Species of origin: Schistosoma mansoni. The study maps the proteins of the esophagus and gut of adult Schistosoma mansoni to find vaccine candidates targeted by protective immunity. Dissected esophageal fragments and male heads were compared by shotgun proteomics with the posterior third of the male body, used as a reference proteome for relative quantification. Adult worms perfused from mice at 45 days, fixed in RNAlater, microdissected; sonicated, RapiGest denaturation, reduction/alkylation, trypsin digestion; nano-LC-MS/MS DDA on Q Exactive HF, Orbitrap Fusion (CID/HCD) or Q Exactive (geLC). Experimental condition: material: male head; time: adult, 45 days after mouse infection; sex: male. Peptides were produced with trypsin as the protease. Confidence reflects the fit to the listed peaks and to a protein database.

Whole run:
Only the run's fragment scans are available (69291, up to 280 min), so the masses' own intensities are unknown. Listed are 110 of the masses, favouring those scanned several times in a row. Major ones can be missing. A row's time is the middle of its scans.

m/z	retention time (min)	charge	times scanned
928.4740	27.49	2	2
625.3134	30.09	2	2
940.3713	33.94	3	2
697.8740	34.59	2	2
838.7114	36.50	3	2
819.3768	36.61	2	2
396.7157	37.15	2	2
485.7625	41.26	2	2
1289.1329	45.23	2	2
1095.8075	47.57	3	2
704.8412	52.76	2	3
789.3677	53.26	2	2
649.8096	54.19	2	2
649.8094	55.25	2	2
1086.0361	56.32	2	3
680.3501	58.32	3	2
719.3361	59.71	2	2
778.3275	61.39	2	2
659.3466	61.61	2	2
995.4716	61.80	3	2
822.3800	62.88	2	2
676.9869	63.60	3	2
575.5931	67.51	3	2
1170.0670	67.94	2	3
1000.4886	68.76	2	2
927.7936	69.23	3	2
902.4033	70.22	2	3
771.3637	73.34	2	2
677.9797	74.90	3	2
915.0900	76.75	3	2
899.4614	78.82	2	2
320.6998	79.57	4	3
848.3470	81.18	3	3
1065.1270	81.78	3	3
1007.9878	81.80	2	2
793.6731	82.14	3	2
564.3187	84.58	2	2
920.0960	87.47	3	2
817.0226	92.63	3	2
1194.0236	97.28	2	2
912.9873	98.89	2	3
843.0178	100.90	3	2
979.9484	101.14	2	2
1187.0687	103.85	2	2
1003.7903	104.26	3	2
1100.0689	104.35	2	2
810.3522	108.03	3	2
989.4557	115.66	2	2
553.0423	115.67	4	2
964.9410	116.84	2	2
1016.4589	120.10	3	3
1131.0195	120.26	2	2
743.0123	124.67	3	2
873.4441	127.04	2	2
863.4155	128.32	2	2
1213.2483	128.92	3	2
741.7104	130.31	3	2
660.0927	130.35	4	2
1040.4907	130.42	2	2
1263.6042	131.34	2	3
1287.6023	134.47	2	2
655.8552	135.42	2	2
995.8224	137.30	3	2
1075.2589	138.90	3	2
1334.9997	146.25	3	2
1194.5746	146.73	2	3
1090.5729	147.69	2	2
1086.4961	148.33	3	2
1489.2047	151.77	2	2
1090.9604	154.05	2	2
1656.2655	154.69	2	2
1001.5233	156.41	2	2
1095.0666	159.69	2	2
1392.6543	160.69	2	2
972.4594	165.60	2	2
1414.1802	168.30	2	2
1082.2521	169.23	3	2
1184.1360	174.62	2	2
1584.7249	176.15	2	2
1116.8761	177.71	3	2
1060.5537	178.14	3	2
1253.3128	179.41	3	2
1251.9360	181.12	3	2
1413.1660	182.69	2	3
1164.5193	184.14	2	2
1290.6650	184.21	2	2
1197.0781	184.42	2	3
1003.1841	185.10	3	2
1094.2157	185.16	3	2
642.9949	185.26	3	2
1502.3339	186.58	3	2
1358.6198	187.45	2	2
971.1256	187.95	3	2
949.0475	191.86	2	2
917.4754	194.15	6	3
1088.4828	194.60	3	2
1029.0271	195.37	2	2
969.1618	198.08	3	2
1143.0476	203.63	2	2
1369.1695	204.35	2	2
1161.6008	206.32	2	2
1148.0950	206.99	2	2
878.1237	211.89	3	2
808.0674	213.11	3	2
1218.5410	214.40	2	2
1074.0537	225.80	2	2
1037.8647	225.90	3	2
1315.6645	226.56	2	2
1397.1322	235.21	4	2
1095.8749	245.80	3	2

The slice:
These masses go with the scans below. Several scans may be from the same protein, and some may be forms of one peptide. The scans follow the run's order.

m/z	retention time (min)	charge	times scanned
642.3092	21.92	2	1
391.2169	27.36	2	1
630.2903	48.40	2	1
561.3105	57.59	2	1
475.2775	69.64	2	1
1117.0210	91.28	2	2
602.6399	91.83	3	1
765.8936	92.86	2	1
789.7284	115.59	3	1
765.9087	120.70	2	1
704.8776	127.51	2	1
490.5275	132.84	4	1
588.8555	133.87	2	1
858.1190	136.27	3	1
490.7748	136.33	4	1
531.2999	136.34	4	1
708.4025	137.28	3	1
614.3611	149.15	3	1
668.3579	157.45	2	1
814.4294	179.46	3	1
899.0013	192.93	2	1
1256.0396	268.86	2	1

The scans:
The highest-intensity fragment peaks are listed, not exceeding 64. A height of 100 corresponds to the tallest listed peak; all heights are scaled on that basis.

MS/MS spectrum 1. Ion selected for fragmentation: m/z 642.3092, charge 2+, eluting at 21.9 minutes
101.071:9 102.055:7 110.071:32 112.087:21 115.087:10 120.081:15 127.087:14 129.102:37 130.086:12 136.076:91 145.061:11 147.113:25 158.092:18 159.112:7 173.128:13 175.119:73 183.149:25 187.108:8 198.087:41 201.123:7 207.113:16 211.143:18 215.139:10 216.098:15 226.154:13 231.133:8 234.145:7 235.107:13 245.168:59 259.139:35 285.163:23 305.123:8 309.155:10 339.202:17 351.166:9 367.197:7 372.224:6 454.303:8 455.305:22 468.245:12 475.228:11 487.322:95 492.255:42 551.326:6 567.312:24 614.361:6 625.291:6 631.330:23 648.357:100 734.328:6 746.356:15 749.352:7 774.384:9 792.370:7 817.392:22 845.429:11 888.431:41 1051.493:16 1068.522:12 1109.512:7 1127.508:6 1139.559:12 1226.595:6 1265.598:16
Suggested sequence: GSAYAADRPYGR
Posterior probability: 99%
From: Cold shock domain protein A, putative (G4LXC4)
Identified fragments:
101.071 9 ?
102.055 7 ?
110.071 32 ?
112.087 21 R-NH3 immonium
115.087 10 ?
120.081 15 ?
127.087 14 ?
129.102 37 ?
130.086 12 ?
136.076 91 Y immonium
145.061 11 b2
147.113 25 ?
158.092 18 y1-NH3
159.112 7 ?
173.128 13 ?
175.119 73 y1
183.149 25 ?
187.108 8 ?
198.087 41 b3-H2O
201.123 7 ?
207.113 16 AY-CO internal
211.143 18 ?
215.139 10 ?
216.098 15 b3
226.154 13 ?
231.133 8 ?
234.145 7 ?
235.107 13 AY internal
245.168 59 ?
259.139 35 ?
285.163 23 ?
305.123 8 ?
309.155 10 ?
339.202 17 ?
351.166 9 ?
367.197 7 ?
372.224 6 ?
454.303 8 ?
455.305 22 ?
468.245 12 ?
475.228 11 y4-NH3
487.322 95 ?
492.255 42 y4
551.326 6 ?
567.312 24 ?
614.361 6 ?
625.291 6 ?
631.330 23 y5-NH3
648.357 100 y5
734.328 6 ?
746.356 15 y6-NH3
749.352 7 ?
774.384 9 ?
792.370 7 b8
817.392 22 y7-NH3
845.429 11 ?
888.431 41 y8-NH3
1051.493 16 y9-NH3
1068.522 12 y9
1109.512 7 ?
1127.508 6 ?
1139.559 12 y10
1226.595 6 y11
1265.598 16 ?

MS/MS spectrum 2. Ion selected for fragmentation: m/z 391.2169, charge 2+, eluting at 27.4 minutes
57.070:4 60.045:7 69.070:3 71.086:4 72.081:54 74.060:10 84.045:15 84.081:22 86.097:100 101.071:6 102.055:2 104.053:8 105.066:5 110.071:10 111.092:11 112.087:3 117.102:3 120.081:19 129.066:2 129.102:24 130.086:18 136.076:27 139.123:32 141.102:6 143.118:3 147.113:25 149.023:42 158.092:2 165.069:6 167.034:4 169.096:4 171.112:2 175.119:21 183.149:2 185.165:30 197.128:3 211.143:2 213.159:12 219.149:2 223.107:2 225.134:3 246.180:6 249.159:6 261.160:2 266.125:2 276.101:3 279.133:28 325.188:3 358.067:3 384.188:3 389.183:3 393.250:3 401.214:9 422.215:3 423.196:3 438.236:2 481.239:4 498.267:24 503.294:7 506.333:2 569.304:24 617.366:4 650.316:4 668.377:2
Suggested sequence: unidentified

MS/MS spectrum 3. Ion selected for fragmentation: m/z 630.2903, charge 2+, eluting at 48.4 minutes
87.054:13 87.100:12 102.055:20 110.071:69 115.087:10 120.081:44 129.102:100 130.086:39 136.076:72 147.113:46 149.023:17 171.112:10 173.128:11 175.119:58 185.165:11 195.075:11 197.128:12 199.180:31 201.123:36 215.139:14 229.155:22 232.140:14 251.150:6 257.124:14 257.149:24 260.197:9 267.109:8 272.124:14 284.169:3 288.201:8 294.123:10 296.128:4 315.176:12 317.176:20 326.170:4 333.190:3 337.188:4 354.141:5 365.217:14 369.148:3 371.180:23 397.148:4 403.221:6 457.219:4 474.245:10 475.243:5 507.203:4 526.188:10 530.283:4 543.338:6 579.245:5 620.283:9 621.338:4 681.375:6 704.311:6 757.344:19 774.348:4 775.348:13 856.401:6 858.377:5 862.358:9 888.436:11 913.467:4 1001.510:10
Suggested sequence: GDVMVHLC[+57.0215]DGR isolated at M+1
Posterior probability: 99%
From: Subfamily S1B unassigned peptidase (S01 family) (A0A3Q0KVE9)
Identified fragments:
87.054 13 ?
87.100 12 ?
102.055 20 ?
110.071 69 H immonium
115.087 10 ?
120.081 44 ?
129.102 100 ?
130.086 39 ?
136.076 72 ?
147.113 46 ?
149.023 17 ?
171.112 10 ?
173.128 11 ?
175.119 58 y1
185.165 11 ?
195.075 11 ?
197.128 12 ?
199.180 31 ?
201.123 36 ?
215.139 14 ?
229.155 22 ?
232.140 14 y2
251.150 6 ?
257.124 14 ?
257.149 24 ?
260.197 9 ?
267.109 8 ?
272.124 14 b3
284.169 3 ?
288.201 8 ?
294.123 10 ?
296.128 4 ?
315.176 12 ?
317.176 20 ?
326.170 4 ?
333.190 3 ?
337.188 4 ?
354.141 5 ?
365.217 14 ?
369.148 3 ?
371.180 23 ?
397.148 4 ?
403.221 6 ?
457.219 4 ?
474.245 10 ?
475.243 5 ?
507.203 4 y4
526.188 10 ?
530.283 4 ?
543.338 6 ?
579.245 5 ?
620.283 9 y5
621.338 4 ?
681.375 6 ?
704.311 6 ?
757.344 19 y6
774.348 4 ?
775.348 13 ?
856.401 6 y7
858.377 5 ?
862.358 9 ?
888.436 11 ?
913.467 4 ?
1001.510 10 ?

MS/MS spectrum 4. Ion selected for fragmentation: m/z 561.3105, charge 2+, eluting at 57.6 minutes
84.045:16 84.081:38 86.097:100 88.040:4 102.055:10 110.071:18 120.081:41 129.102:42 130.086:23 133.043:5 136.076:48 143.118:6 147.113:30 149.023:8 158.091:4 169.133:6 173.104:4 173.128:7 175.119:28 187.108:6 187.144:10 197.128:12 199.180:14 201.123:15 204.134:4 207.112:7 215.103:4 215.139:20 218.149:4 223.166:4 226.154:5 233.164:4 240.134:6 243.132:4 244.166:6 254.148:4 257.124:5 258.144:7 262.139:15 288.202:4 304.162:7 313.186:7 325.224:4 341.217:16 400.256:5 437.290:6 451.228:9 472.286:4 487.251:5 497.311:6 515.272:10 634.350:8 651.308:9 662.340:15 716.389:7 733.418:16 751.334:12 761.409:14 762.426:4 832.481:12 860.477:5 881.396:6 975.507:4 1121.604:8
Suggested sequence: RPNFFVVDK
Posterior probability: 99%
From: V-type proton ATPase subunit F (G4VCC0)
Identified fragments:
84.045 16 ?
84.081 38 K-NH3 immonium
86.097 100 ?
88.040 4 D immonium
102.055 10 ?
110.071 18 ?
120.081 41 F immonium
129.102 42 y1-H2O
130.086 23 y1-NH3
133.043 5 ?
136.076 48 ?
143.118 6 ?
147.113 30 y1
149.023 8 ?
158.091 4 ?
169.133 6 ?
173.104 4 ?
173.128 7 ?
175.119 28 ?
187.108 6 ?
187.144 10 ?
197.128 12 ?
199.180 14 ?
201.123 15 ?
204.134 4 ?
207.112 7 ?
215.103 4 ?
215.139 20 ?
218.149 4 ?
223.166 4 ?
226.154 5 ?
233.164 4 ?
240.134 6 ?
243.132 4 ?
244.166 6 ?
254.148 4 ?
257.124 5 ?
258.144 7 ?
262.139 15 y2
288.202 4 ?
304.162 7 ?
313.186 7 ?
325.224 4 ?
341.217 16 ?
400.256 5 ?
437.290 6 ?
451.228 9 ?
472.286 4 ?
487.251 5 ?
497.311 6 ?
515.272 10 b4
634.350 8 a5
651.308 9 ?
662.340 15 b5
716.389 7 ?
733.418 16 a6
751.334 12 ?
761.409 14 b6
762.426 4 ?
832.481 12 a7
860.477 5 b7
881.396 6 ?
975.507 4 b8
1121.604 8 prec

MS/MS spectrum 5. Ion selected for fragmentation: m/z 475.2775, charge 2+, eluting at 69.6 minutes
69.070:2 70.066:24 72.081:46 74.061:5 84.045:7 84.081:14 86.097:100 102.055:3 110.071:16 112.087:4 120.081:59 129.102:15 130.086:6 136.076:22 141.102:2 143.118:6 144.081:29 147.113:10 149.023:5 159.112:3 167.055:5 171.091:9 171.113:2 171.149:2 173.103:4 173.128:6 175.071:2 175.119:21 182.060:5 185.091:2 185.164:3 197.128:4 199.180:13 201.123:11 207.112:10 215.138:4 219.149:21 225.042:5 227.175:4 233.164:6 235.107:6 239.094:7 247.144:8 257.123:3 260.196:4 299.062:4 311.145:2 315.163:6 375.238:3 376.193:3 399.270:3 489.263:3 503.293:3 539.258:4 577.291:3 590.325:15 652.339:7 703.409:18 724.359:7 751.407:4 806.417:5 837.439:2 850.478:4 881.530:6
Suggested sequence: VFLSLQSR
Posterior probability: 99%
From: Subfamily S1B unassigned peptidase (S01 family) (A0A3Q0KVE9)
Identified fragments:
69.070 2 ?
70.066 24 ?
72.081 46 V immonium
74.061 5 ?
84.045 7 Q-NH3 immonium
84.081 14 ?
86.097 100 L/I immonium
102.055 3 ?
110.071 16 ?
112.087 4 R-NH3 immonium
120.081 59 F immonium
129.102 15 ?
130.086 6 ?
136.076 22 ?
141.102 2 ?
143.118 6 ?
144.081 29 ?
147.113 10 ?
149.023 5 ?
159.112 3 ?
167.055 5 ?
171.091 9 ?
171.113 2 ?
171.149 2 ?
173.103 4 ?
173.128 6 LS-CO internal
175.071 2 ?
175.119 21 y1
182.060 5 ?
185.091 2 ?
185.164 3 ?
197.128 4 ?
199.180 13 ?
201.123 11 LS internal
207.112 10 ?
215.138 4 ?
219.149 21 a2
225.042 5 ?
227.175 4 ?
233.164 6 ?
235.107 6 ?
239.094 7 ?
247.144 8 b2
257.123 3 ?
260.196 4 ?
299.062 4 ?
311.145 2 ?
315.163 6 ?
375.238 3 ?
376.193 3 ?
399.270 3 ?
489.263 3 ?
503.293 3 y4
539.258 4 ?
577.291 3 ?
590.325 15 y5
652.339 7 ?
703.409 18 y6
724.359 7 ?
751.407 4 ?
806.417 5 ?
837.439 2 ?
850.478 4 y7
881.530 6 ?

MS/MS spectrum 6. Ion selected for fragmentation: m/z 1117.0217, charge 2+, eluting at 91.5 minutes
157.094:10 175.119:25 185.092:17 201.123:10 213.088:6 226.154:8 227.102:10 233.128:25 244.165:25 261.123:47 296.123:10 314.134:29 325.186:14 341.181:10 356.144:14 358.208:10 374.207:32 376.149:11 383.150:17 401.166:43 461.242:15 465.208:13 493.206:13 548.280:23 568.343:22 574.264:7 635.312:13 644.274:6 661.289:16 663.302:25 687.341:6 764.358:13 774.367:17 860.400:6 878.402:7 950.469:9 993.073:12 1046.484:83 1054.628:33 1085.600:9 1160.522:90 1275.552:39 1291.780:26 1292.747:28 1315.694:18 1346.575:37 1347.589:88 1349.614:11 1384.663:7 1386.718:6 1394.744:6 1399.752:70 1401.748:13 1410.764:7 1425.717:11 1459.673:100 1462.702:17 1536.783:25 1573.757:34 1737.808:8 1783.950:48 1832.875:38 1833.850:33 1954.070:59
Suggested sequence: SPTDPYILADNPANSESGTQR
Posterior probability: 98%
From: Subfamily S1B unassigned peptidase (S01 family) (A0A3Q0KVE9)
Identified fragments:
157.094 10 ?
175.119 25 y1
185.092 17 b2
201.123 10 ?
213.088 6 ?
226.154 8 ?
227.102 10 ?
233.128 25 ?
244.165 25 ?
261.123 47 ?
296.123 10 PTD-H2O internal
314.134 29 PTD internal
325.186 14 ?
341.181 10 ?
356.144 14 ?
358.208 10 ?
374.207 32 PYI internal
376.149 11 DPY internal
383.150 17 b4-H2O
401.166 43 b4
461.242 15 y4
465.208 13 ?
493.206 13 ?
548.280 23 y5
568.343 22 ?
574.264 7 ?
635.312 13 ?
644.274 6 ?
661.289 16 b6
663.302 25 ?
687.341 6 ?
764.358 13 y7
774.367 17 b7
860.400 6 y8-H2O
878.402 7 y8
950.469 9 ?
993.073 12 ?
1046.484 83 y10
1054.628 33 ?
1085.600 9 ?
1160.522 90 y11
1275.552 39 y12
1291.780 26 ?
1292.747 28 ?
1315.694 18 ?
1346.575 37 y13
1347.589 88 ?
1349.614 11 ?
1384.663 7 ?
1386.718 6 ?
1394.744 6 ?
1399.752 70 ?
1401.748 13 ?
1410.764 7 ?
1425.717 11 ?
1459.673 100 y14
1462.702 17 ?
1536.783 25 ?
1573.757 34 ?
1737.808 8 ?
1783.950 48 ?
1832.875 38 y17
1833.850 33 ?
1954.070 59 ?

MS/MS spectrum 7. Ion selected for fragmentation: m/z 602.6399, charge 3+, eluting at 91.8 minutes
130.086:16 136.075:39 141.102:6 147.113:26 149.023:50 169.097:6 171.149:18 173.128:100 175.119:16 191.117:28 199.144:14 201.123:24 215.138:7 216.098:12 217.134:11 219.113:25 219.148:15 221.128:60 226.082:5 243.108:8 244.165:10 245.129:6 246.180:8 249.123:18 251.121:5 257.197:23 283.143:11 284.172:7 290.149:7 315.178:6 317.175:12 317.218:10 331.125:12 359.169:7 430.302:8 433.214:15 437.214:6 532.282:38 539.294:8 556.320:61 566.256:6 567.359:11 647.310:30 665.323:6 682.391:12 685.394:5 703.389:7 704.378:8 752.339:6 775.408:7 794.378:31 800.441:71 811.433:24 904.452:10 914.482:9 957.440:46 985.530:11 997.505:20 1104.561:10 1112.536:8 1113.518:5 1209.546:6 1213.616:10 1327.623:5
Suggested sequence: FVNQNVSIEAFATTHK
Posterior probability: 90%
From: Nucleolar protein 12 (G4VSL0)
Identified fragments:
130.086 16 y1-NH3
136.075 39 ?
141.102 6 ?
147.113 26 y1
149.023 50 ?
169.097 6 ?
171.149 18 ?
173.128 100 ?
175.119 16 ?
191.117 28 ?
199.144 14 ?
201.123 24 ?
215.138 7 ?
216.098 12 ?
217.134 11 ?
219.113 25 ?
219.148 15 a2
221.128 60 ?
226.082 5 ?
243.108 8 ?
244.165 10 ?
245.129 6 ?
246.180 8 ?
249.123 18 ?
251.121 5 ?
257.197 23 ?
283.143 11 ?
284.172 7 y2
290.149 7 ?
315.178 6 ?
317.175 12 ?
317.218 10 ?
331.125 12 ?
359.169 7 ?
430.302 8 ?
433.214 15 ?
437.214 6 ?
532.282 38 ?
539.294 8 y5-H2O
556.320 61 ?
566.256 6 ?
567.359 11 ?
647.310 30 ?
665.323 6 ?
682.391 12 ?
685.394 5 ?
703.389 7 ?
704.378 8 y6
752.339 6 ?
775.408 7 y7
794.378 31 ?
800.441 71 ?
811.433 24 ?
904.452 10 y8
914.482 9 ?
957.440 46 ?
985.530 11 ?
997.505 20 ?
1104.561 10 y10
1112.536 8 ?
1113.518 5 ?
1209.546 6 ?
1213.616 10 ?
1327.623 5 ?
Probably co-isolated: AFANPFPAVNR, charge 2, m/z 602.32; its peaks: y1 (175.119); b2 (219.113); b3 (290.149); y5 (556.320); y6 (703.389); y7 (800.441); y8 (914.482)

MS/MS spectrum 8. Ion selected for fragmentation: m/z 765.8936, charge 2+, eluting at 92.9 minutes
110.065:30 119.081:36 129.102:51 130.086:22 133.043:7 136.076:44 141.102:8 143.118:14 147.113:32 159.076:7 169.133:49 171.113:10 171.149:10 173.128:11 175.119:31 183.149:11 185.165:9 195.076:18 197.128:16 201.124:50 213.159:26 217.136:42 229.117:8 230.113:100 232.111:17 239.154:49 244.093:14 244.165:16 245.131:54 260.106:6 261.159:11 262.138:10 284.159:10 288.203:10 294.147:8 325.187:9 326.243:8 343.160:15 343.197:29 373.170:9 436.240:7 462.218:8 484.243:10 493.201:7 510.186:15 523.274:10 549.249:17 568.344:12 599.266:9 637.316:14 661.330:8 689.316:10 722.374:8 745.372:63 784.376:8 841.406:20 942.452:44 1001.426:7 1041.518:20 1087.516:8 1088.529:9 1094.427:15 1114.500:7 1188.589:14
Suggested sequence: TQLFVTGFNSSTTK
Posterior probability: 99%
From: Nucleolar protein 12 (G4VSL0)
Identified fragments:
110.065 30 ?
119.081 36 ?
129.102 51 y1-H2O
130.086 22 y1-NH3
133.043 7 ?
136.076 44 ?
141.102 8 ?
143.118 14 ?
147.113 32 y1
159.076 7 ?
169.133 49 ?
171.113 10 ?
171.149 10 ?
173.128 11 ?
175.119 31 ?
183.149 11 ?
185.165 9 ?
195.076 18 ?
197.128 16 ?
201.124 50 ?
213.159 26 ?
217.136 42 ?
229.117 8 ?
230.113 100 b2
232.111 17 ?
239.154 49 ?
244.093 14 ?
244.165 16 ?
245.131 54 ?
260.106 6 ?
261.159 11 ?
262.138 10 ?
284.159 10 ?
288.203 10 ?
294.147 8 ?
325.187 9 b3-H2O
326.243 8 ?
343.160 15 ?
343.197 29 b3
373.170 9 ?
436.240 7 y4
462.218 8 ?
484.243 10 ?
493.201 7 ?
510.186 15 ?
523.274 10 y5
549.249 17 ?
568.344 12 ?
599.266 9 ?
637.316 14 y6
661.330 8 ?
689.316 10 ?
722.374 8 ?
745.372 63 ?
784.376 8 y7
841.406 20 y8
942.452 44 y9
1001.426 7 ?
1041.518 20 y10
1087.516 8 ?
1088.529 9 ?
1094.427 15 ?
1114.500 7 ?
1188.589 14 y11

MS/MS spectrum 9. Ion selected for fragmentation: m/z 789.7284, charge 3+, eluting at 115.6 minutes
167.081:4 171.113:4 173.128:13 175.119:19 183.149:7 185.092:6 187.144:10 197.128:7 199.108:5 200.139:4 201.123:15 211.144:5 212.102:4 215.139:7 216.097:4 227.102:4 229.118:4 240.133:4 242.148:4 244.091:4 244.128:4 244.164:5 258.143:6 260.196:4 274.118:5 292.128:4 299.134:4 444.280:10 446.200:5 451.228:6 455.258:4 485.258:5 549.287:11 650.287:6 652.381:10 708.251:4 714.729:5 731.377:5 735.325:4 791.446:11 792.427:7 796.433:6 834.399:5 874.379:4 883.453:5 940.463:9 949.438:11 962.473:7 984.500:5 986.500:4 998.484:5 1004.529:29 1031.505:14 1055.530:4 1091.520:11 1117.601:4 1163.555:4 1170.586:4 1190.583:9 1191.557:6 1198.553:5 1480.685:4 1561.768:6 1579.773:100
Suggested sequence: TVPLGGHVSFDC[+57.0215]LTSGSPPPSVR
Posterior probability: 90%
From: Smp_204750 (A0A3Q0KUY1)
Identified fragments:
167.081 4 ?
171.113 4 ?
173.128 13 a2
175.119 19 y1
183.149 7 ?
185.092 6 ?
187.144 10 ?
197.128 7 ?
199.108 5 ?
200.139 4 ?
201.123 15 b2
211.144 5 ?
212.102 4 ?
215.139 7 ?
216.097 4 ?
227.102 4 ?
229.118 4 ?
240.133 4 ?
242.148 4 ?
244.091 4 ?
244.128 4 ?
244.164 5 ?
258.143 6 ?
260.196 4 ?
274.118 5 ?
292.128 4 ?
299.134 4 ?
444.280 10 ?
446.200 5 ?
451.228 6 ?
455.258 4 ?
485.258 5 ?
549.287 11 ?
650.287 6 ?
652.381 10 y6
708.251 4 ?
714.729 5 ?
731.377 5 ?
735.325 4 ?
791.446 11 ?
792.427 7 ?
796.433 6 y8
834.399 5 ?
874.379 4 ?
883.453 5 y9
940.463 9 ?
949.438 11 ?
962.473 7 ?
984.500 5 y10
986.500 4 ?
998.484 5 ?
1004.529 29 ?
1031.505 14 ?
1055.530 4 ?
1091.520 11 ?
1117.601 4 ?
1163.555 4 ?
1170.586 4 ?
1190.583 9 ?
1191.557 6 ?
1198.553 5 ?
1480.685 4 ?
1561.768 6 ?
1579.773 100 ?

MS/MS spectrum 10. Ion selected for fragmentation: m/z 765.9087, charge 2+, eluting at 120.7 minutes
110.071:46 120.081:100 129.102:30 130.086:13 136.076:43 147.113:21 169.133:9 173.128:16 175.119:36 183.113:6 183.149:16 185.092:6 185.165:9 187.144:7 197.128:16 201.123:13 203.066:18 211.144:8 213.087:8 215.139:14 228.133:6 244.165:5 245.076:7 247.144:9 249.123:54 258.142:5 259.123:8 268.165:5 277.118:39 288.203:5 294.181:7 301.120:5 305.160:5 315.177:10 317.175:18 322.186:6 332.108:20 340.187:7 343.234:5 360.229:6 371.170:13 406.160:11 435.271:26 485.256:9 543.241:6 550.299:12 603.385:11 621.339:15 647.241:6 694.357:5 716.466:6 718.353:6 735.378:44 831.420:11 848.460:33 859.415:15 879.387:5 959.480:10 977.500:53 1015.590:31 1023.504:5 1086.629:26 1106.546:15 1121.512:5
Suggested sequence: SDELAGNQITTLLR
Posterior probability: 90%
From: Vacuolar-sorting protein SNF8 (G4LYR8)
Identified fragments:
110.071 46 ?
120.081 100 ?
129.102 30 ?
130.086 13 ?
136.076 43 ?
147.113 21 ?
169.133 9 ?
173.128 16 ?
175.119 36 y1
183.113 6 ?
183.149 16 ?
185.092 6 ?
185.165 9 ?
187.144 7 ?
197.128 16 ?
201.123 13 ?
203.066 18 b2
211.144 8 ?
213.087 8 ?
215.139 14 ?
228.133 6 ?
244.165 5 ?
245.076 7 ?
247.144 9 ?
249.123 54 ?
258.142 5 ?
259.123 8 ?
268.165 5 ?
277.118 39 ?
288.203 5 y2
294.181 7 ?
301.120 5 ?
305.160 5 ?
315.177 10 ?
317.175 18 ?
322.186 6 ?
332.108 20 b3
340.187 7 ?
343.234 5 ?
360.229 6 ?
371.170 13 ?
406.160 11 ?
435.271 26 ?
485.256 9 ?
543.241 6 ?
550.299 12 ?
603.385 11 y5
621.339 15 ?
647.241 6 ?
694.357 5 ?
716.466 6 y6
718.353 6 ?
735.378 44 ?
831.420 11 ?
848.460 33 ?
859.415 15 ?
879.387 5 ?
959.480 10 ?
977.500 53 ?
1015.590 31 y9
1023.504 5 ?
1086.629 26 y10
1106.546 15 ?
1121.512 5 ?

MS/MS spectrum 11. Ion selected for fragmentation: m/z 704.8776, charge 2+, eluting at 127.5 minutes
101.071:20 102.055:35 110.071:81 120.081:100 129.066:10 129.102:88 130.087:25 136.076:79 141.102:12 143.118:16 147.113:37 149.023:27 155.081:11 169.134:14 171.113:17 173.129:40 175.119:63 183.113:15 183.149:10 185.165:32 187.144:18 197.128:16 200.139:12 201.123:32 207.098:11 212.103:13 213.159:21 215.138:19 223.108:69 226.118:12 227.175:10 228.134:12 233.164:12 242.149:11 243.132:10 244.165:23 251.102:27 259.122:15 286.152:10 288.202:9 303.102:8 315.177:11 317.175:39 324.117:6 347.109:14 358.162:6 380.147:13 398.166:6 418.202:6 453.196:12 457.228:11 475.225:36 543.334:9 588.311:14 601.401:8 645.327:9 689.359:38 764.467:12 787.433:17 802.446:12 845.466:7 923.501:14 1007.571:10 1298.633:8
Suggested sequence: [+42.0106]-MEVDKYTLIVR
Posterior probability: 50%
From: Tyrosine--tRNA ligase (A0A3Q0KLH2), if the peptide is right
Identified fragments:
101.071 20 ?
102.055 35 E immonium
110.071 81 ?
120.081 100 ?
129.066 10 ?
129.102 88 ?
130.087 25 ?
136.076 79 Y immonium
141.102 12 ?
143.118 16 ?
147.113 37 ?
149.023 27 ?
155.081 11 ?
169.134 14 ?
171.113 17 ?
173.129 40 ?
175.119 63 y1
183.113 15 ?
183.149 10 ?
185.165 32 ?
187.144 18 ?
197.128 16 ?
200.139 12 ?
201.123 32 ?
207.098 11 ?
212.103 13 ?
213.159 21 ?
215.138 19 ?
223.108 69 ?
226.118 12 ?
227.175 10 ?
228.134 12 ?
233.164 12 ?
242.149 11 ?
243.132 10 ?
244.165 23 ?
251.102 27 ?
259.122 15 ?
286.152 10 ?
288.202 9 ?
303.102 8 b2
315.177 11 ?
317.175 39 ?
324.117 6 ?
347.109 14 ?
358.162 6 ?
380.147 13 ?
398.166 6 ?
418.202 6 ?
453.196 12 ?
457.228 11 ?
475.225 36 ?
543.334 9 ?
588.311 14 ?
601.401 8 y5
645.327 9 ?
689.359 38 ?
764.467 12 y6
787.433 17 ?
802.446 12 ?
845.466 7 ?
923.501 14 ?
1007.571 10 y8
1298.633 8 ?

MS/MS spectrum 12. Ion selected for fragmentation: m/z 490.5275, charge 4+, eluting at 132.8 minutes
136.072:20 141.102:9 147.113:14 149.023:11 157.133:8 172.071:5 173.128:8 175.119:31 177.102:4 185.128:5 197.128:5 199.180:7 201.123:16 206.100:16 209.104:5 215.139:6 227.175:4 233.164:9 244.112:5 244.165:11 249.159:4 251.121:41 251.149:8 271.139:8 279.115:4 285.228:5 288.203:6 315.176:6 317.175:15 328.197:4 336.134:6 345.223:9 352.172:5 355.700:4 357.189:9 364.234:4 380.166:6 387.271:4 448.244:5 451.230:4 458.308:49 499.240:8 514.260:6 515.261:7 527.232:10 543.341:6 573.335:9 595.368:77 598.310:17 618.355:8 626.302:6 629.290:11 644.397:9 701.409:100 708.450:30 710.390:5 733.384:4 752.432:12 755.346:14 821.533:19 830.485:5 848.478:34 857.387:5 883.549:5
Suggested sequence: GGQHFVELNGVLIHAVLR
Posterior probability: 99%
From: Subfamily S1B unassigned peptidase (S01 family) (A0A3Q0KVE9)
Identified fragments:
136.072 20 ?
141.102 9 ?
147.113 14 ?
149.023 11 ?
157.133 8 ?
172.071 5 ?
173.128 8 ?
175.119 31 y1
177.102 4 ?
185.128 5 ?
197.128 5 ?
199.180 7 ?
201.123 16 ?
206.100 16 ?
209.104 5 ?
215.139 6 ?
227.175 4 ?
233.164 9 ?
244.112 5 ?
244.165 11 ?
249.159 4 ?
251.121 41 ?
251.149 8 ?
271.139 8 NGV internal
279.115 4 ?
285.228 5 ?
288.203 6 y2
315.176 6 ?
317.175 15 ?
328.197 4 ?
336.134 6 ?
345.223 9 ?
352.172 5 a4
355.700 4 ?
357.189 9 ?
364.234 4 LIH internal
380.166 6 b4
387.271 4 y3
448.244 5 ?
451.230 4 ?
458.308 49 y4
499.240 8 a5
514.260 6 ?
515.261 7 ?
527.232 10 b5
543.341 6 ?
573.335 9 ?
595.368 77 y5
598.310 17 a6
618.355 8 ?
626.302 6 b6
629.290 11 ?
644.397 9 ?
701.409 100 ?
708.450 30 y6
710.390 5 ?
733.384 4 ?
752.432 12 ?
755.346 14 b7
821.533 19 y7
830.485 5 ?
848.478 34 ?
857.387 5 ?
883.549 5 ?

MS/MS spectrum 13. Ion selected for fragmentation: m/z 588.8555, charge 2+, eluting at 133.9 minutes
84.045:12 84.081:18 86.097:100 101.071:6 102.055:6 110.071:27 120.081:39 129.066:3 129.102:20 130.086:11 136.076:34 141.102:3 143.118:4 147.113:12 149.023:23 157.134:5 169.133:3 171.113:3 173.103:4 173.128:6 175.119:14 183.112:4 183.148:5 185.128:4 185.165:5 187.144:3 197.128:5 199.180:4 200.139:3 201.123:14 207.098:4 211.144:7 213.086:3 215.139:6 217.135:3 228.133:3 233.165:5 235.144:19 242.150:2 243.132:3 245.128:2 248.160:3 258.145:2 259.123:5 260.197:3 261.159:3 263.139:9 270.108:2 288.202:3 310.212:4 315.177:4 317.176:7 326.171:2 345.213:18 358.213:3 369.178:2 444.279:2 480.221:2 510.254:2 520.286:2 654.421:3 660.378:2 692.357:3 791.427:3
Suggested sequence: YVIFPLVPTK
Posterior probability: 99%
From: Tyrosine--tRNA ligase (A0A3Q0KLH2)
Identified fragments:
84.045 12 ?
84.081 18 K-NH3 immonium
86.097 100 L/I immonium
101.071 6 ?
102.055 6 ?
110.071 27 ?
120.081 39 F immonium
129.066 3 ?
129.102 20 y1-H2O
130.086 11 y1-NH3
136.076 34 Y immonium
141.102 3 ?
143.118 4 ?
147.113 12 y1
149.023 23 ?
157.134 5 ?
169.133 3 VP-CO internal
171.113 3 ?
173.103 4 ?
173.128 6 ?
175.119 14 ?
183.112 4 ?
183.148 5 PL-CO internal
185.128 4 ?
185.165 5 ?
187.144 3 ?
197.128 5 VP internal
199.180 4 ?
200.139 3 ?
201.123 14 ?
207.098 4 ?
211.144 7 PL internal
213.086 3 ?
215.139 6 ?
217.135 3 ?
228.133 3 ?
233.165 5 IF-CO internal
235.144 19 a2
242.150 2 ?
243.132 3 ?
245.128 2 b2-H2O
248.160 3 y2
258.145 2 ?
259.123 5 ?
260.197 3 ?
261.159 3 IF internal
263.139 9 b2
270.108 2 ?
288.202 3 ?
310.212 4 PLV internal
315.177 4 ?
317.176 7 ?
326.171 2 ?
345.213 18 y3
358.213 3 b3-H2O
369.178 2 ?
444.279 2 y4
480.221 2 ?
510.254 2 ?
520.286 2 ?
654.421 3 y6
660.378 2 ?
692.357 3 ?
791.427 3 ?

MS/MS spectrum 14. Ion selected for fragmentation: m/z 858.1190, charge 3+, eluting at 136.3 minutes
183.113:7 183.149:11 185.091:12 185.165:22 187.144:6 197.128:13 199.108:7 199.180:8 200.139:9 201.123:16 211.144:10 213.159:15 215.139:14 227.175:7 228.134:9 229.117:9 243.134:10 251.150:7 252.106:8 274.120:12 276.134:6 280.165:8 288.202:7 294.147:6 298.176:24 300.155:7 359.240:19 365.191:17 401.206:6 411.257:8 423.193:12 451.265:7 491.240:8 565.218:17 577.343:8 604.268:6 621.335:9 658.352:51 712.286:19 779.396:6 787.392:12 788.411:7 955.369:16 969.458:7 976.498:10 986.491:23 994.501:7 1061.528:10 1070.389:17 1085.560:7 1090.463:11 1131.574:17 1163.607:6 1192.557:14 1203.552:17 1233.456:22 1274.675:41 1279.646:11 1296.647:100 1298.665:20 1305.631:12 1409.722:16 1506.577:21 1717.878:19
Suggested sequence: AVESAELVLNHLPNVQAEPSDAIR
Posterior probability: 90%
From: Serine/threonine-protein phosphatase PGAM5, mitochondrial (G4VT19)
Identified fragments:
183.113 7 ?
183.149 11 ?
185.091 12 ?
185.165 22 ?
187.144 6 ?
197.128 13 ?
199.108 7 ?
199.180 8 ?
200.139 9 ?
201.123 16 ?
211.144 10 ?
213.159 15 ?
215.139 14 ?
227.175 7 ?
228.134 9 ?
229.117 9 ?
243.134 10 ?
251.150 7 ?
252.106 8 ?
274.120 12 ?
276.134 6 ?
280.165 8 ?
288.202 7 y2
294.147 6 ?
298.176 24 ?
300.155 7 b3
359.240 19 y3
365.191 17 LNH internal
401.206 6 SAEL internal
411.257 8 ?
423.193 12 ?
451.265 7 ?
491.240 8 ?
565.218 17 ?
577.343 8 ?
604.268 6 ?
621.335 9 ?
658.352 51 y6
712.286 19 ?
779.396 6 ?
787.392 12 y7
788.411 7 ?
955.369 16 ?
969.458 7 y9-NH3
976.498 10 ?
986.491 23 y9
994.501 7 ?
1061.528 10 ?
1070.389 17 ?
1085.560 7 y10
1090.463 11 ?
1131.574 17 ?
1163.607 6 b11
1192.557 14 ?
1203.552 17 ?
1233.456 22 ?
1274.675 41 ?
1279.646 11 ?
1296.647 100 y12
1298.665 20 ?
1305.631 12 ?
1409.722 16 y13
1506.577 21 ?
1717.878 19 ?

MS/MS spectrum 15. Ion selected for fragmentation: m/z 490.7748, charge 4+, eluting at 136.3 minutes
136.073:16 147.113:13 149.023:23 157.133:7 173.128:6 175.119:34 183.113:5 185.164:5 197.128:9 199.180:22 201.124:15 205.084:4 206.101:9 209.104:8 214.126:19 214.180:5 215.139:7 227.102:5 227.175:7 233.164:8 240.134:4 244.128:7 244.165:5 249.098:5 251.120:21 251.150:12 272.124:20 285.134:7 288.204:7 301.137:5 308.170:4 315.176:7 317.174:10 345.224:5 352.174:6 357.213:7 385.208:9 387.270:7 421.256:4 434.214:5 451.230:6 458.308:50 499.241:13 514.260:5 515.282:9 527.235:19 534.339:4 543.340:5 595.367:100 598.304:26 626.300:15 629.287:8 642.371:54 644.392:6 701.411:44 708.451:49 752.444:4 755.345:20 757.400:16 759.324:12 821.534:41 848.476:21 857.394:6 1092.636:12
Against scan 12, this peptide measures about 0.99 Da heavier. The peaks in common include that scan's b7, y1, y2, y3, y4, y5, y6 and y7.
Suggested sequence: GGQHFVELN[+0.9840]GVLIHAVLR
Posterior probability: 90%
From: Subfamily S1B unassigned peptidase (S01 family) (A0A3Q0KVE9)
Identified fragments:
136.073 16 ?
147.113 13 ?
149.023 23 ?
157.133 7 ?
173.128 6 ?
175.119 34 y1
183.113 5 ?
185.164 5 ?
197.128 9 ?
199.180 22 ?
201.124 15 ?
205.084 4 ?
206.101 9 ?
209.104 8 ?
214.126 19 ?
214.180 5 ?
215.139 7 ?
227.102 5 ?
227.175 7 ?
233.164 8 ?
240.134 4 ?
244.128 7 ?
244.165 5 ?
249.098 5 ?
251.120 21 ?
251.150 12 ?
272.124 20 N[+0.9840]GV internal
285.134 7 ?
288.204 7 y2
301.137 5 ?
308.170 4 HAV internal
315.176 7 ?
317.174 10 ?
345.224 5 ?
352.174 6 ?
357.213 7 ?
385.208 9 LN[+0.9840]GV internal
387.270 7 y3
421.256 4 IHAV internal
434.214 5 ?
451.230 6 ?
458.308 50 y4
499.241 13 a5
514.260 5 ?
515.282 9 ?
527.235 19 b5
534.339 4 ?
543.340 5 ?
595.367 100 y5
598.304 26 ?
626.300 15 b6
629.287 8 ?
642.371 54 ?
644.392 6 ?
701.411 44 ?
708.451 49 y6
752.444 4 ?
755.345 20 b7
757.400 16 ?
759.324 12 ?
821.534 41 y7
848.476 21 ?
857.394 6 ?
1092.636 12 ?

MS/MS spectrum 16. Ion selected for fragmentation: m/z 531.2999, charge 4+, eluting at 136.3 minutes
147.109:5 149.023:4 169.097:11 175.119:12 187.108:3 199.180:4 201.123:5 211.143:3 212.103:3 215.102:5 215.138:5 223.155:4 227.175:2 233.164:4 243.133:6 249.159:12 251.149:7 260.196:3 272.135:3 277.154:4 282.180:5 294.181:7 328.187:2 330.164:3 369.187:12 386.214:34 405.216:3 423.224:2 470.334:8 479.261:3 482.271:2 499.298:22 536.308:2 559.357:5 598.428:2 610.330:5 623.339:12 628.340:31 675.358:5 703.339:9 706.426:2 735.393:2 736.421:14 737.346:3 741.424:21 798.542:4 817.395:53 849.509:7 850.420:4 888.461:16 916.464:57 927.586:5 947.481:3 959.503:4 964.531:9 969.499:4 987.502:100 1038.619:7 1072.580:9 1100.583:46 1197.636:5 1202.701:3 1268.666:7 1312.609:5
Suggested sequence: HLIDSHNVAIPAILEIPNR
Posterior probability: 99%
From: V-type proton ATPase subunit F (G4VCC0)
Identified fragments:
147.109 5 ?
149.023 4 ?
169.097 11 PA internal
175.119 12 y1
187.108 3 ?
199.180 4 LI-CO internal
201.123 5 ?
211.143 3 IP internal
212.103 3 PN internal
215.102 5 ?
215.138 5 LE-CO internal
223.155 4 a2
227.175 2 LI internal
233.164 4 ?
243.133 6 LE internal
249.159 12 ?
251.149 7 b2
260.196 3 ?
272.135 3 y2-NH3
277.154 4 ?
282.180 5 AIP internal
294.181 7 ?
328.187 2 ?
330.164 3 ?
369.187 12 y3-NH3
386.214 34 y3
405.216 3 ?
423.224 2 ?
470.334 8 ?
479.261 3 b4
482.271 2 y4-NH3
499.298 22 y4
536.308 2 ?
559.357 5 ?
598.428 2 ?
610.330 5 y5-H2O
623.339 12 ?
628.340 31 y5
675.358 5 ?
703.339 9 ?
706.426 2 ?
735.393 2 ?
736.421 14 ?
737.346 3 ?
741.424 21 y6
798.542 4 ?
817.395 53 b7
849.509 7 ?
850.420 4 ?
888.461 16 a8
916.464 57 b8
927.586 5 ?
947.481 3 ?
959.503 4 a9
964.531 9 ?
969.499 4 ?
987.502 100 b9
1038.619 7 ?
1072.580 9 ?
1100.583 46 b10
1197.636 5 b11
1202.701 3 ?
1268.666 7 b12
1312.609 5 ?

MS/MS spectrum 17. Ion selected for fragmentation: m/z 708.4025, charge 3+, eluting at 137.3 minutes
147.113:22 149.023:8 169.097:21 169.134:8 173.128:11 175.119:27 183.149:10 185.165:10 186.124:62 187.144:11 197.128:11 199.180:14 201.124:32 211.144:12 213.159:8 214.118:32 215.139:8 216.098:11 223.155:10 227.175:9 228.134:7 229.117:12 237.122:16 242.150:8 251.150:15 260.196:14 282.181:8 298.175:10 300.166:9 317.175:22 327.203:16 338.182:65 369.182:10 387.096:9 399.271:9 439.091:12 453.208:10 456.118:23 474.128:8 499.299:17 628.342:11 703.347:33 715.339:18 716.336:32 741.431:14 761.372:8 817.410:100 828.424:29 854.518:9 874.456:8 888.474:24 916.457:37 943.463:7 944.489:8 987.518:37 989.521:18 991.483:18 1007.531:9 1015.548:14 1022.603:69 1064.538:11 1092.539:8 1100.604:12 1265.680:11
Suggested sequence: HLIDSHNVAIPAILEIPNR isolated at M+1
Posterior probability: 99%
From: V-type proton ATPase subunit F (G4VCC0)
Identified fragments:
147.113 22 ?
149.023 8 ?
169.097 21 ?
169.134 8 ?
173.128 11 ?
175.119 27 y1
183.149 10 ?
185.165 10 ?
186.124 62 ?
187.144 11 ?
197.128 11 ?
199.180 14 ?
201.124 32 ?
211.144 12 ?
213.159 8 ?
214.118 32 ?
215.139 8 ?
216.098 11 ?
223.155 10 a2
227.175 9 ?
228.134 7 ?
229.117 12 ?
237.122 16 ?
242.150 8 ?
251.150 15 b2
260.196 14 ?
282.181 8 AIP internal
298.175 10 ?
300.166 9 ?
317.175 22 ?
327.203 16 ?
338.182 65 ?
369.182 10 y3-NH3
387.096 9 ?
399.271 9 ?
439.091 12 ?
453.208 10 IDSH internal
456.118 23 ?
474.128 8 ?
499.299 17 y4
628.342 11 y5
703.347 33 b6
715.339 18 ?
716.336 32 ?
741.431 14 y6
761.372 8 ?
817.410 100 b7
828.424 29 ?
854.518 9 y7
874.456 8 ?
888.474 24 a8
916.457 37 b8
943.463 7 ?
944.489 8 ?
987.518 37 b9
989.521 18 ?
991.483 18 ?
1007.531 9 ?
1015.548 14 ?
1022.603 69 y9
1064.538 11 ?
1092.539 8 ?
1100.604 12 b10
1265.680 11 ?

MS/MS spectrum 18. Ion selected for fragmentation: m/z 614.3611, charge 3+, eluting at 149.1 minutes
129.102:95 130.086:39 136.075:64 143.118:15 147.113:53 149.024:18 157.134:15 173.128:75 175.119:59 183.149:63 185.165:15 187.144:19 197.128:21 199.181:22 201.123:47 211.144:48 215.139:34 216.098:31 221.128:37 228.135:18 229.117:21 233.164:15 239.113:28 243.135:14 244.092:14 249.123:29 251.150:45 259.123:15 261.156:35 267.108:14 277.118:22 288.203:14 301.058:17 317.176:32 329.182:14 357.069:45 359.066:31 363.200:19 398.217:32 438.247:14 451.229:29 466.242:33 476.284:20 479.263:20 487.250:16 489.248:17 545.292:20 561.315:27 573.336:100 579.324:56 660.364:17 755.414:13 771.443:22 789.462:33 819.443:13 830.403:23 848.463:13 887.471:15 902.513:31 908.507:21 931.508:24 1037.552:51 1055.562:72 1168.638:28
Suggested sequence: HTGGIIPLHELVSLLNK
Posterior probability: 99%
From: Vacuolar-sorting protein SNF8 (G4LYR8)
Identified fragments:
129.102 95 y1-H2O
130.086 39 y1-NH3
136.075 64 ?
143.118 15 ?
147.113 53 y1
149.024 18 ?
157.134 15 ?
173.128 75 ?
175.119 59 ?
183.149 63 ?
185.165 15 ?
187.144 19 ?
197.128 21 ?
199.181 22 ?
201.123 47 ?
211.144 48 ?
215.139 34 ?
216.098 31 TGG internal
221.128 37 ?
228.135 18 GGI internal
229.117 21 ?
233.164 15 ?
239.113 28 b2
243.135 14 ?
244.092 14 ?
249.123 29 ?
251.150 45 ?
259.123 15 ?
261.156 35 y2
267.108 14 ?
277.118 22 ?
288.203 14 ?
301.058 17 ?
317.176 32 ?
329.182 14 TGGI internal
357.069 45 ?
359.066 31 ?
363.200 19 ?
398.217 32 ?
438.247 14 a5
451.229 29 ?
466.242 33 b5
476.284 20 ?
479.263 20 HELV internal
487.250 16 ?
489.248 17 ?
545.292 20 ?
561.315 27 b6-H2O
573.336 100 ?
579.324 56 b6
660.364 17 ?
755.414 13 ?
771.443 22 b8-H2O
789.462 33 b8
819.443 13 ?
830.403 23 ?
848.463 13 ?
887.471 15 ?
902.513 31 ?
908.507 21 b9-H2O
931.508 24 ?
1037.552 51 b10-H2O
1055.562 72 b10
1168.638 28 b11

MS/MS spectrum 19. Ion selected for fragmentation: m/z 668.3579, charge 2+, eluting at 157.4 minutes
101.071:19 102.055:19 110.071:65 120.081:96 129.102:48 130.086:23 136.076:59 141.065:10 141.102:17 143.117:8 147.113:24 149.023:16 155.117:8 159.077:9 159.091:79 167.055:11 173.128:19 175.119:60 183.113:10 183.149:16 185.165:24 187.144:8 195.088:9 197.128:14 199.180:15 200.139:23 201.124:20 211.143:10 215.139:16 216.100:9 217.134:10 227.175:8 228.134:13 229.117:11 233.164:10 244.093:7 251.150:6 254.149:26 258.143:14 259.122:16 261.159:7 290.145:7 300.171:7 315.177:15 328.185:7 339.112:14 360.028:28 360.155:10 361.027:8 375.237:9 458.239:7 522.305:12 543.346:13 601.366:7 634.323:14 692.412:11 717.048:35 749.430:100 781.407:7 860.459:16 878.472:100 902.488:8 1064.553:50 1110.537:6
Suggested sequence: GTLWEGGLFSLR
Posterior probability: 99%
From: SUMO-conjugating enzyme UBC9 (G4VRA7)
Identified fragments:
101.071 19 ?
102.055 19 E immonium
110.071 65 ?
120.081 96 F immonium
129.102 48 ?
130.086 23 ?
136.076 59 ?
141.065 10 b2-H2O
141.102 17 ?
143.117 8 ?
147.113 24 ?
149.023 16 ?
155.117 8 ?
159.077 9 b2
159.091 79 W immonium
167.055 11 ?
173.128 19 SL-CO internal
175.119 60 y1
183.113 10 SL-H2O internal
183.149 16 ?
185.165 24 ?
187.144 8 TL-CO internal
195.088 9 ?
197.128 14 TL-H2O internal
199.180 15 ?
200.139 23 ?
201.124 20 SL internal
211.143 10 ?
215.139 16 TL internal
216.100 9 ?
217.134 10 ?
227.175 8 ?
228.134 13 GGL internal
229.117 11 ?
233.164 10 LF-CO internal
244.093 7 EGG internal
251.150 6 ?
254.149 26 b3-H2O
258.143 14 ?
259.122 16 ?
261.159 7 LF internal
290.145 7 ?
300.171 7 LW internal
315.177 15 ?
328.185 7 ?
339.112 14 ?
360.028 28 ?
360.155 10 ?
361.027 8 ?
375.237 9 y3
458.239 7 b4
522.305 12 y4
543.346 13 ?
601.366 7 ?
634.323 14 ?
692.412 11 y6
717.048 35 ?
749.430 100 y7
781.407 7 ?
860.459 16 y8-H2O
878.472 100 y8
902.488 8 ?
1064.553 50 y9
1110.537 6 ?

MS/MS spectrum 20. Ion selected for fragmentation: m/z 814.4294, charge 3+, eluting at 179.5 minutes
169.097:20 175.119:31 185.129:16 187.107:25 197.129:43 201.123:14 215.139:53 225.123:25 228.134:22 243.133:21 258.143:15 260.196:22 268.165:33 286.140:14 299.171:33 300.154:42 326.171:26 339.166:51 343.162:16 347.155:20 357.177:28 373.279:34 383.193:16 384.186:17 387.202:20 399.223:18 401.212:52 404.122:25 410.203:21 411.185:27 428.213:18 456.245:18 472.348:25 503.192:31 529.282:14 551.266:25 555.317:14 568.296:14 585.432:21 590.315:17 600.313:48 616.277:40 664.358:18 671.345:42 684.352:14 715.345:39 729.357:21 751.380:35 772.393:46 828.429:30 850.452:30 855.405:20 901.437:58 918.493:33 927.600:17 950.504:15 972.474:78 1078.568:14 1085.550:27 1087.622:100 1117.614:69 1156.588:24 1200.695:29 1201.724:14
Suggested sequence: ALDVVADVAQDVQPAVVSITSTDK
Posterior probability: 90%
From: Subfamily S1B unassigned peptidase (S01 family) (A0A3Q0KVE9)
Identified fragments:
169.097 20 ?
175.119 31 ?
185.129 16 b2
187.107 25 ?
197.129 43 ?
201.123 14 ?
215.139 53 ?
225.123 25 ?
228.134 22 ?
243.133 21 ?
258.143 15 ?
260.196 22 ?
268.165 33 ?
286.140 14 ?
299.171 33 ?
300.154 42 b3
326.171 26 ?
339.166 51 ?
343.162 16 ?
347.155 20 ?
357.177 28 ?
373.279 34 ?
383.193 16 ?
384.186 17 ?
387.202 20 ?
399.223 18 b4
401.212 52 ?
404.122 25 ?
410.203 21 ?
411.185 27 ?
428.213 18 ?
456.245 18 ?
472.348 25 ?
503.192 31 ?
529.282 14 ?
551.266 25 y5
555.317 14 ?
568.296 14 ?
585.432 21 ?
590.315 17 ?
600.313 48 ?
616.277 40 ?
664.358 18 y6
671.345 42 ?
684.352 14 b7
715.345 39 ?
729.357 21 ?
751.380 35 y7
772.393 46 ?
828.429 30 ?
850.452 30 y8
855.405 20 ?
901.437 58 ?
918.493 33 ?
927.600 17 ?
950.504 15 ?
972.474 78 ?
1078.568 14 ?
1085.550 27 ?
1087.622 100 ?
1117.614 69 y11
1156.588 24 ?
1200.695 29 ?
1201.724 14 ?
Probably co-isolated: VSVFAPVELESEALAETAAQPER, charge 3, m/z 815.08; its peaks: y1 (175.119); b2 (187.107); y3 (401.212); y5 (600.313); y6 (671.345); y7 (772.393); y8 (901.437); y9 (972.474); y10 (1085.550); y11 (1156.588)

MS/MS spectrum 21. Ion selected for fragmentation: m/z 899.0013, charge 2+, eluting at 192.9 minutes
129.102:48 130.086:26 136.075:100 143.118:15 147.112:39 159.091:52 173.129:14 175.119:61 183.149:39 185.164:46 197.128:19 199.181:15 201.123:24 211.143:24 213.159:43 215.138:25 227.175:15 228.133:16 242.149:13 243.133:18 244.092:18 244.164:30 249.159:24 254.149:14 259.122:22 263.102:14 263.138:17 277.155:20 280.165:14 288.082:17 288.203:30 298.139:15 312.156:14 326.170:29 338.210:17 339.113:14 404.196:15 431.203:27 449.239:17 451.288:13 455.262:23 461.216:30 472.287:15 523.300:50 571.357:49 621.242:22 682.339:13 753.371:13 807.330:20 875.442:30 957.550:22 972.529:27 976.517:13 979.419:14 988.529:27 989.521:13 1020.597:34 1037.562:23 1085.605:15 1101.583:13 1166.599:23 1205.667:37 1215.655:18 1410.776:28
Suggested sequence: [-17.0265]-QILLGIQDLLDHPNPK
Posterior probability: 90%
From: SUMO-conjugating enzyme UBC9 (G4VRA7)
Identified fragments:
129.102 48 y1-H2O
130.086 26 y1-NH3
136.075 100 ?
143.118 15 ?
147.112 39 y1
159.091 52 ?
173.129 14 ?
175.119 61 ?
183.149 39 ?
185.164 46 ?
197.128 19 a2
199.181 15 ?
201.123 24 ?
211.143 24 ?
213.159 43 ?
215.138 25 ?
227.175 15 ?
228.133 16 ?
242.149 13 ?
243.133 18 ?
244.092 18 ?
244.164 30 y2
249.159 24 ?
254.149 14 ?
259.122 22 ?
263.102 14 ?
263.138 17 ?
277.155 20 ?
280.165 14 ?
288.082 17 ?
288.203 30 ?
298.139 15 ?
312.156 14 ?
326.170 29 ?
338.210 17 b3
339.113 14 ?
404.196 15 ?
431.203 27 ?
449.239 17 ?
451.288 13 b4
455.262 23 y4
461.216 30 ?
472.287 15 ?
523.300 50 ?
571.357 49 ?
621.242 22 ?
682.339 13 ?
753.371 13 ?
807.330 20 ?
875.442 30 ?
957.550 22 ?
972.529 27 ?
976.517 13 ?
979.419 14 ?
988.529 27 ?
989.521 13 ?
1020.597 34 ?
1037.562 23 ?
1085.605 15 ?
1101.583 13 ?
1166.599 23 ?
1205.667 37 b11
1215.655 18 ?
1410.776 28 ?

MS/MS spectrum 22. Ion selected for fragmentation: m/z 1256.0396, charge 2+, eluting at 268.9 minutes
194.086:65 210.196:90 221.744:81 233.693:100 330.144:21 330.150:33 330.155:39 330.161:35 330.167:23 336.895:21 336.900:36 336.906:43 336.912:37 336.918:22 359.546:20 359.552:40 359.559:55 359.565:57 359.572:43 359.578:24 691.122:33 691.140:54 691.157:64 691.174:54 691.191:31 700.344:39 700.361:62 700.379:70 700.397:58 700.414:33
Suggested sequence: none found

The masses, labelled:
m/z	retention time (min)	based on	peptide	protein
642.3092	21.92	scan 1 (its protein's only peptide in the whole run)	GSAYAADRPYGR	Cold shock domain protein A, putative (G4LXC4) (rests on one peptide)
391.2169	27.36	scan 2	unknown	-
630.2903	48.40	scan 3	GDVMVHLC[+57.0215]DGR isolated at M+1	Subfamily S1B unassigned peptidase (S01 family) (A0A3Q0KVE9)
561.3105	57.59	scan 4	RPNFFVVDK	V-type proton ATPase subunit F (G4VCC0)
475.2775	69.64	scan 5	VFLSLQSR	Subfamily S1B unassigned peptidase (S01 family) (A0A3Q0KVE9)
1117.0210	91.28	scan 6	SPTDPYILADNPANSESGTQR	Subfamily S1B unassigned peptidase (S01 family) (A0A3Q0KVE9)
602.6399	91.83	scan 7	FVNQNVSIEAFATTHK	Nucleolar protein 12 (G4VSL0)
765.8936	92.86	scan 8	TQLFVTGFNSSTTK	Nucleolar protein 12 (G4VSL0)
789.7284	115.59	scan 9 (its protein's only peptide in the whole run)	TVPLGGHVSFDC[+57.0215]LTSGSPPPSVR	Smp_204750 (A0A3Q0KUY1) (rests on one peptide)
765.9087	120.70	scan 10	SDELAGNQITTLLR	Vacuolar-sorting protein SNF8 (G4LYR8)
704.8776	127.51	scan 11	[+42.0106]-MEVDKYTLIVR (only a guess)	Tyrosine--tRNA ligase (A0A3Q0KLH2), if the peptide is right
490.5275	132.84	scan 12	GGQHFVELNGVLIHAVLR	Subfamily S1B unassigned peptidase (S01 family) (A0A3Q0KVE9)
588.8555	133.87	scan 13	YVIFPLVPTK	Tyrosine--tRNA ligase (A0A3Q0KLH2)
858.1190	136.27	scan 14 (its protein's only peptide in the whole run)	AVESAELVLNHLPNVQAEPSDAIR	Serine/threonine-protein phosphatase PGAM5, mitochondrial (G4VT19) (rests on one peptide)
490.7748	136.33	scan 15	GGQHFVELN[+0.9840]GVLIHAVLR	Subfamily S1B unassigned peptidase (S01 family) (A0A3Q0KVE9)
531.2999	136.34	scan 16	HLIDSHNVAIPAILEIPNR	V-type proton ATPase subunit F (G4VCC0)
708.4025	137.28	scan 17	HLIDSHNVAIPAILEIPNR isolated at M+1	V-type proton ATPase subunit F (G4VCC0)
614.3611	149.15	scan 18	HTGGIIPLHELVSLLNK	Vacuolar-sorting protein SNF8 (G4LYR8)
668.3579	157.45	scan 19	GTLWEGGLFSLR	SUMO-conjugating enzyme UBC9 (G4VRA7)
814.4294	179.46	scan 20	ALDVVADVAQDVQPAVVSITSTDK	Subfamily S1B unassigned peptidase (S01 family) (A0A3Q0KVE9)
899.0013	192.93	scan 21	[-17.0265]-QILLGIQDLLDHPNPK	SUMO-conjugating enzyme UBC9 (G4VRA7)
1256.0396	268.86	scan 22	unknown	-

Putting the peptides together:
- Scans 3, 5, 6, 12, 15 and 20: 5 peptides of Subfamily S1B unassigned peptidase (S01 family) (A0A3Q0KVE9). These scans cover residues 11-42, 67-77, 226-246 and 268-285 of its 345 residues.
- Scans 4, 16 and 17: 2 peptides of V-type proton ATPase subunit F (G4VCC0). These scans cover residues 36-44 and 79-97 of its 122 residues.
- Scans 7 and 8: 2 peptides of Nucleolar protein 12 (G4VSL0). These scans cover residues 353-366 and 396-411 of its 765 residues.
- Scans 10 and 18: 2 peptides of Vacuolar-sorting protein SNF8 (G4LYR8). These scans cover residues 24-37 and 113-129 of its 248 residues.
- Scans 19 and 21: 2 peptides of SUMO-conjugating enzyme UBC9 (G4VRA7). These scans cover residues 56-67 and 117-132 of its 166 residues.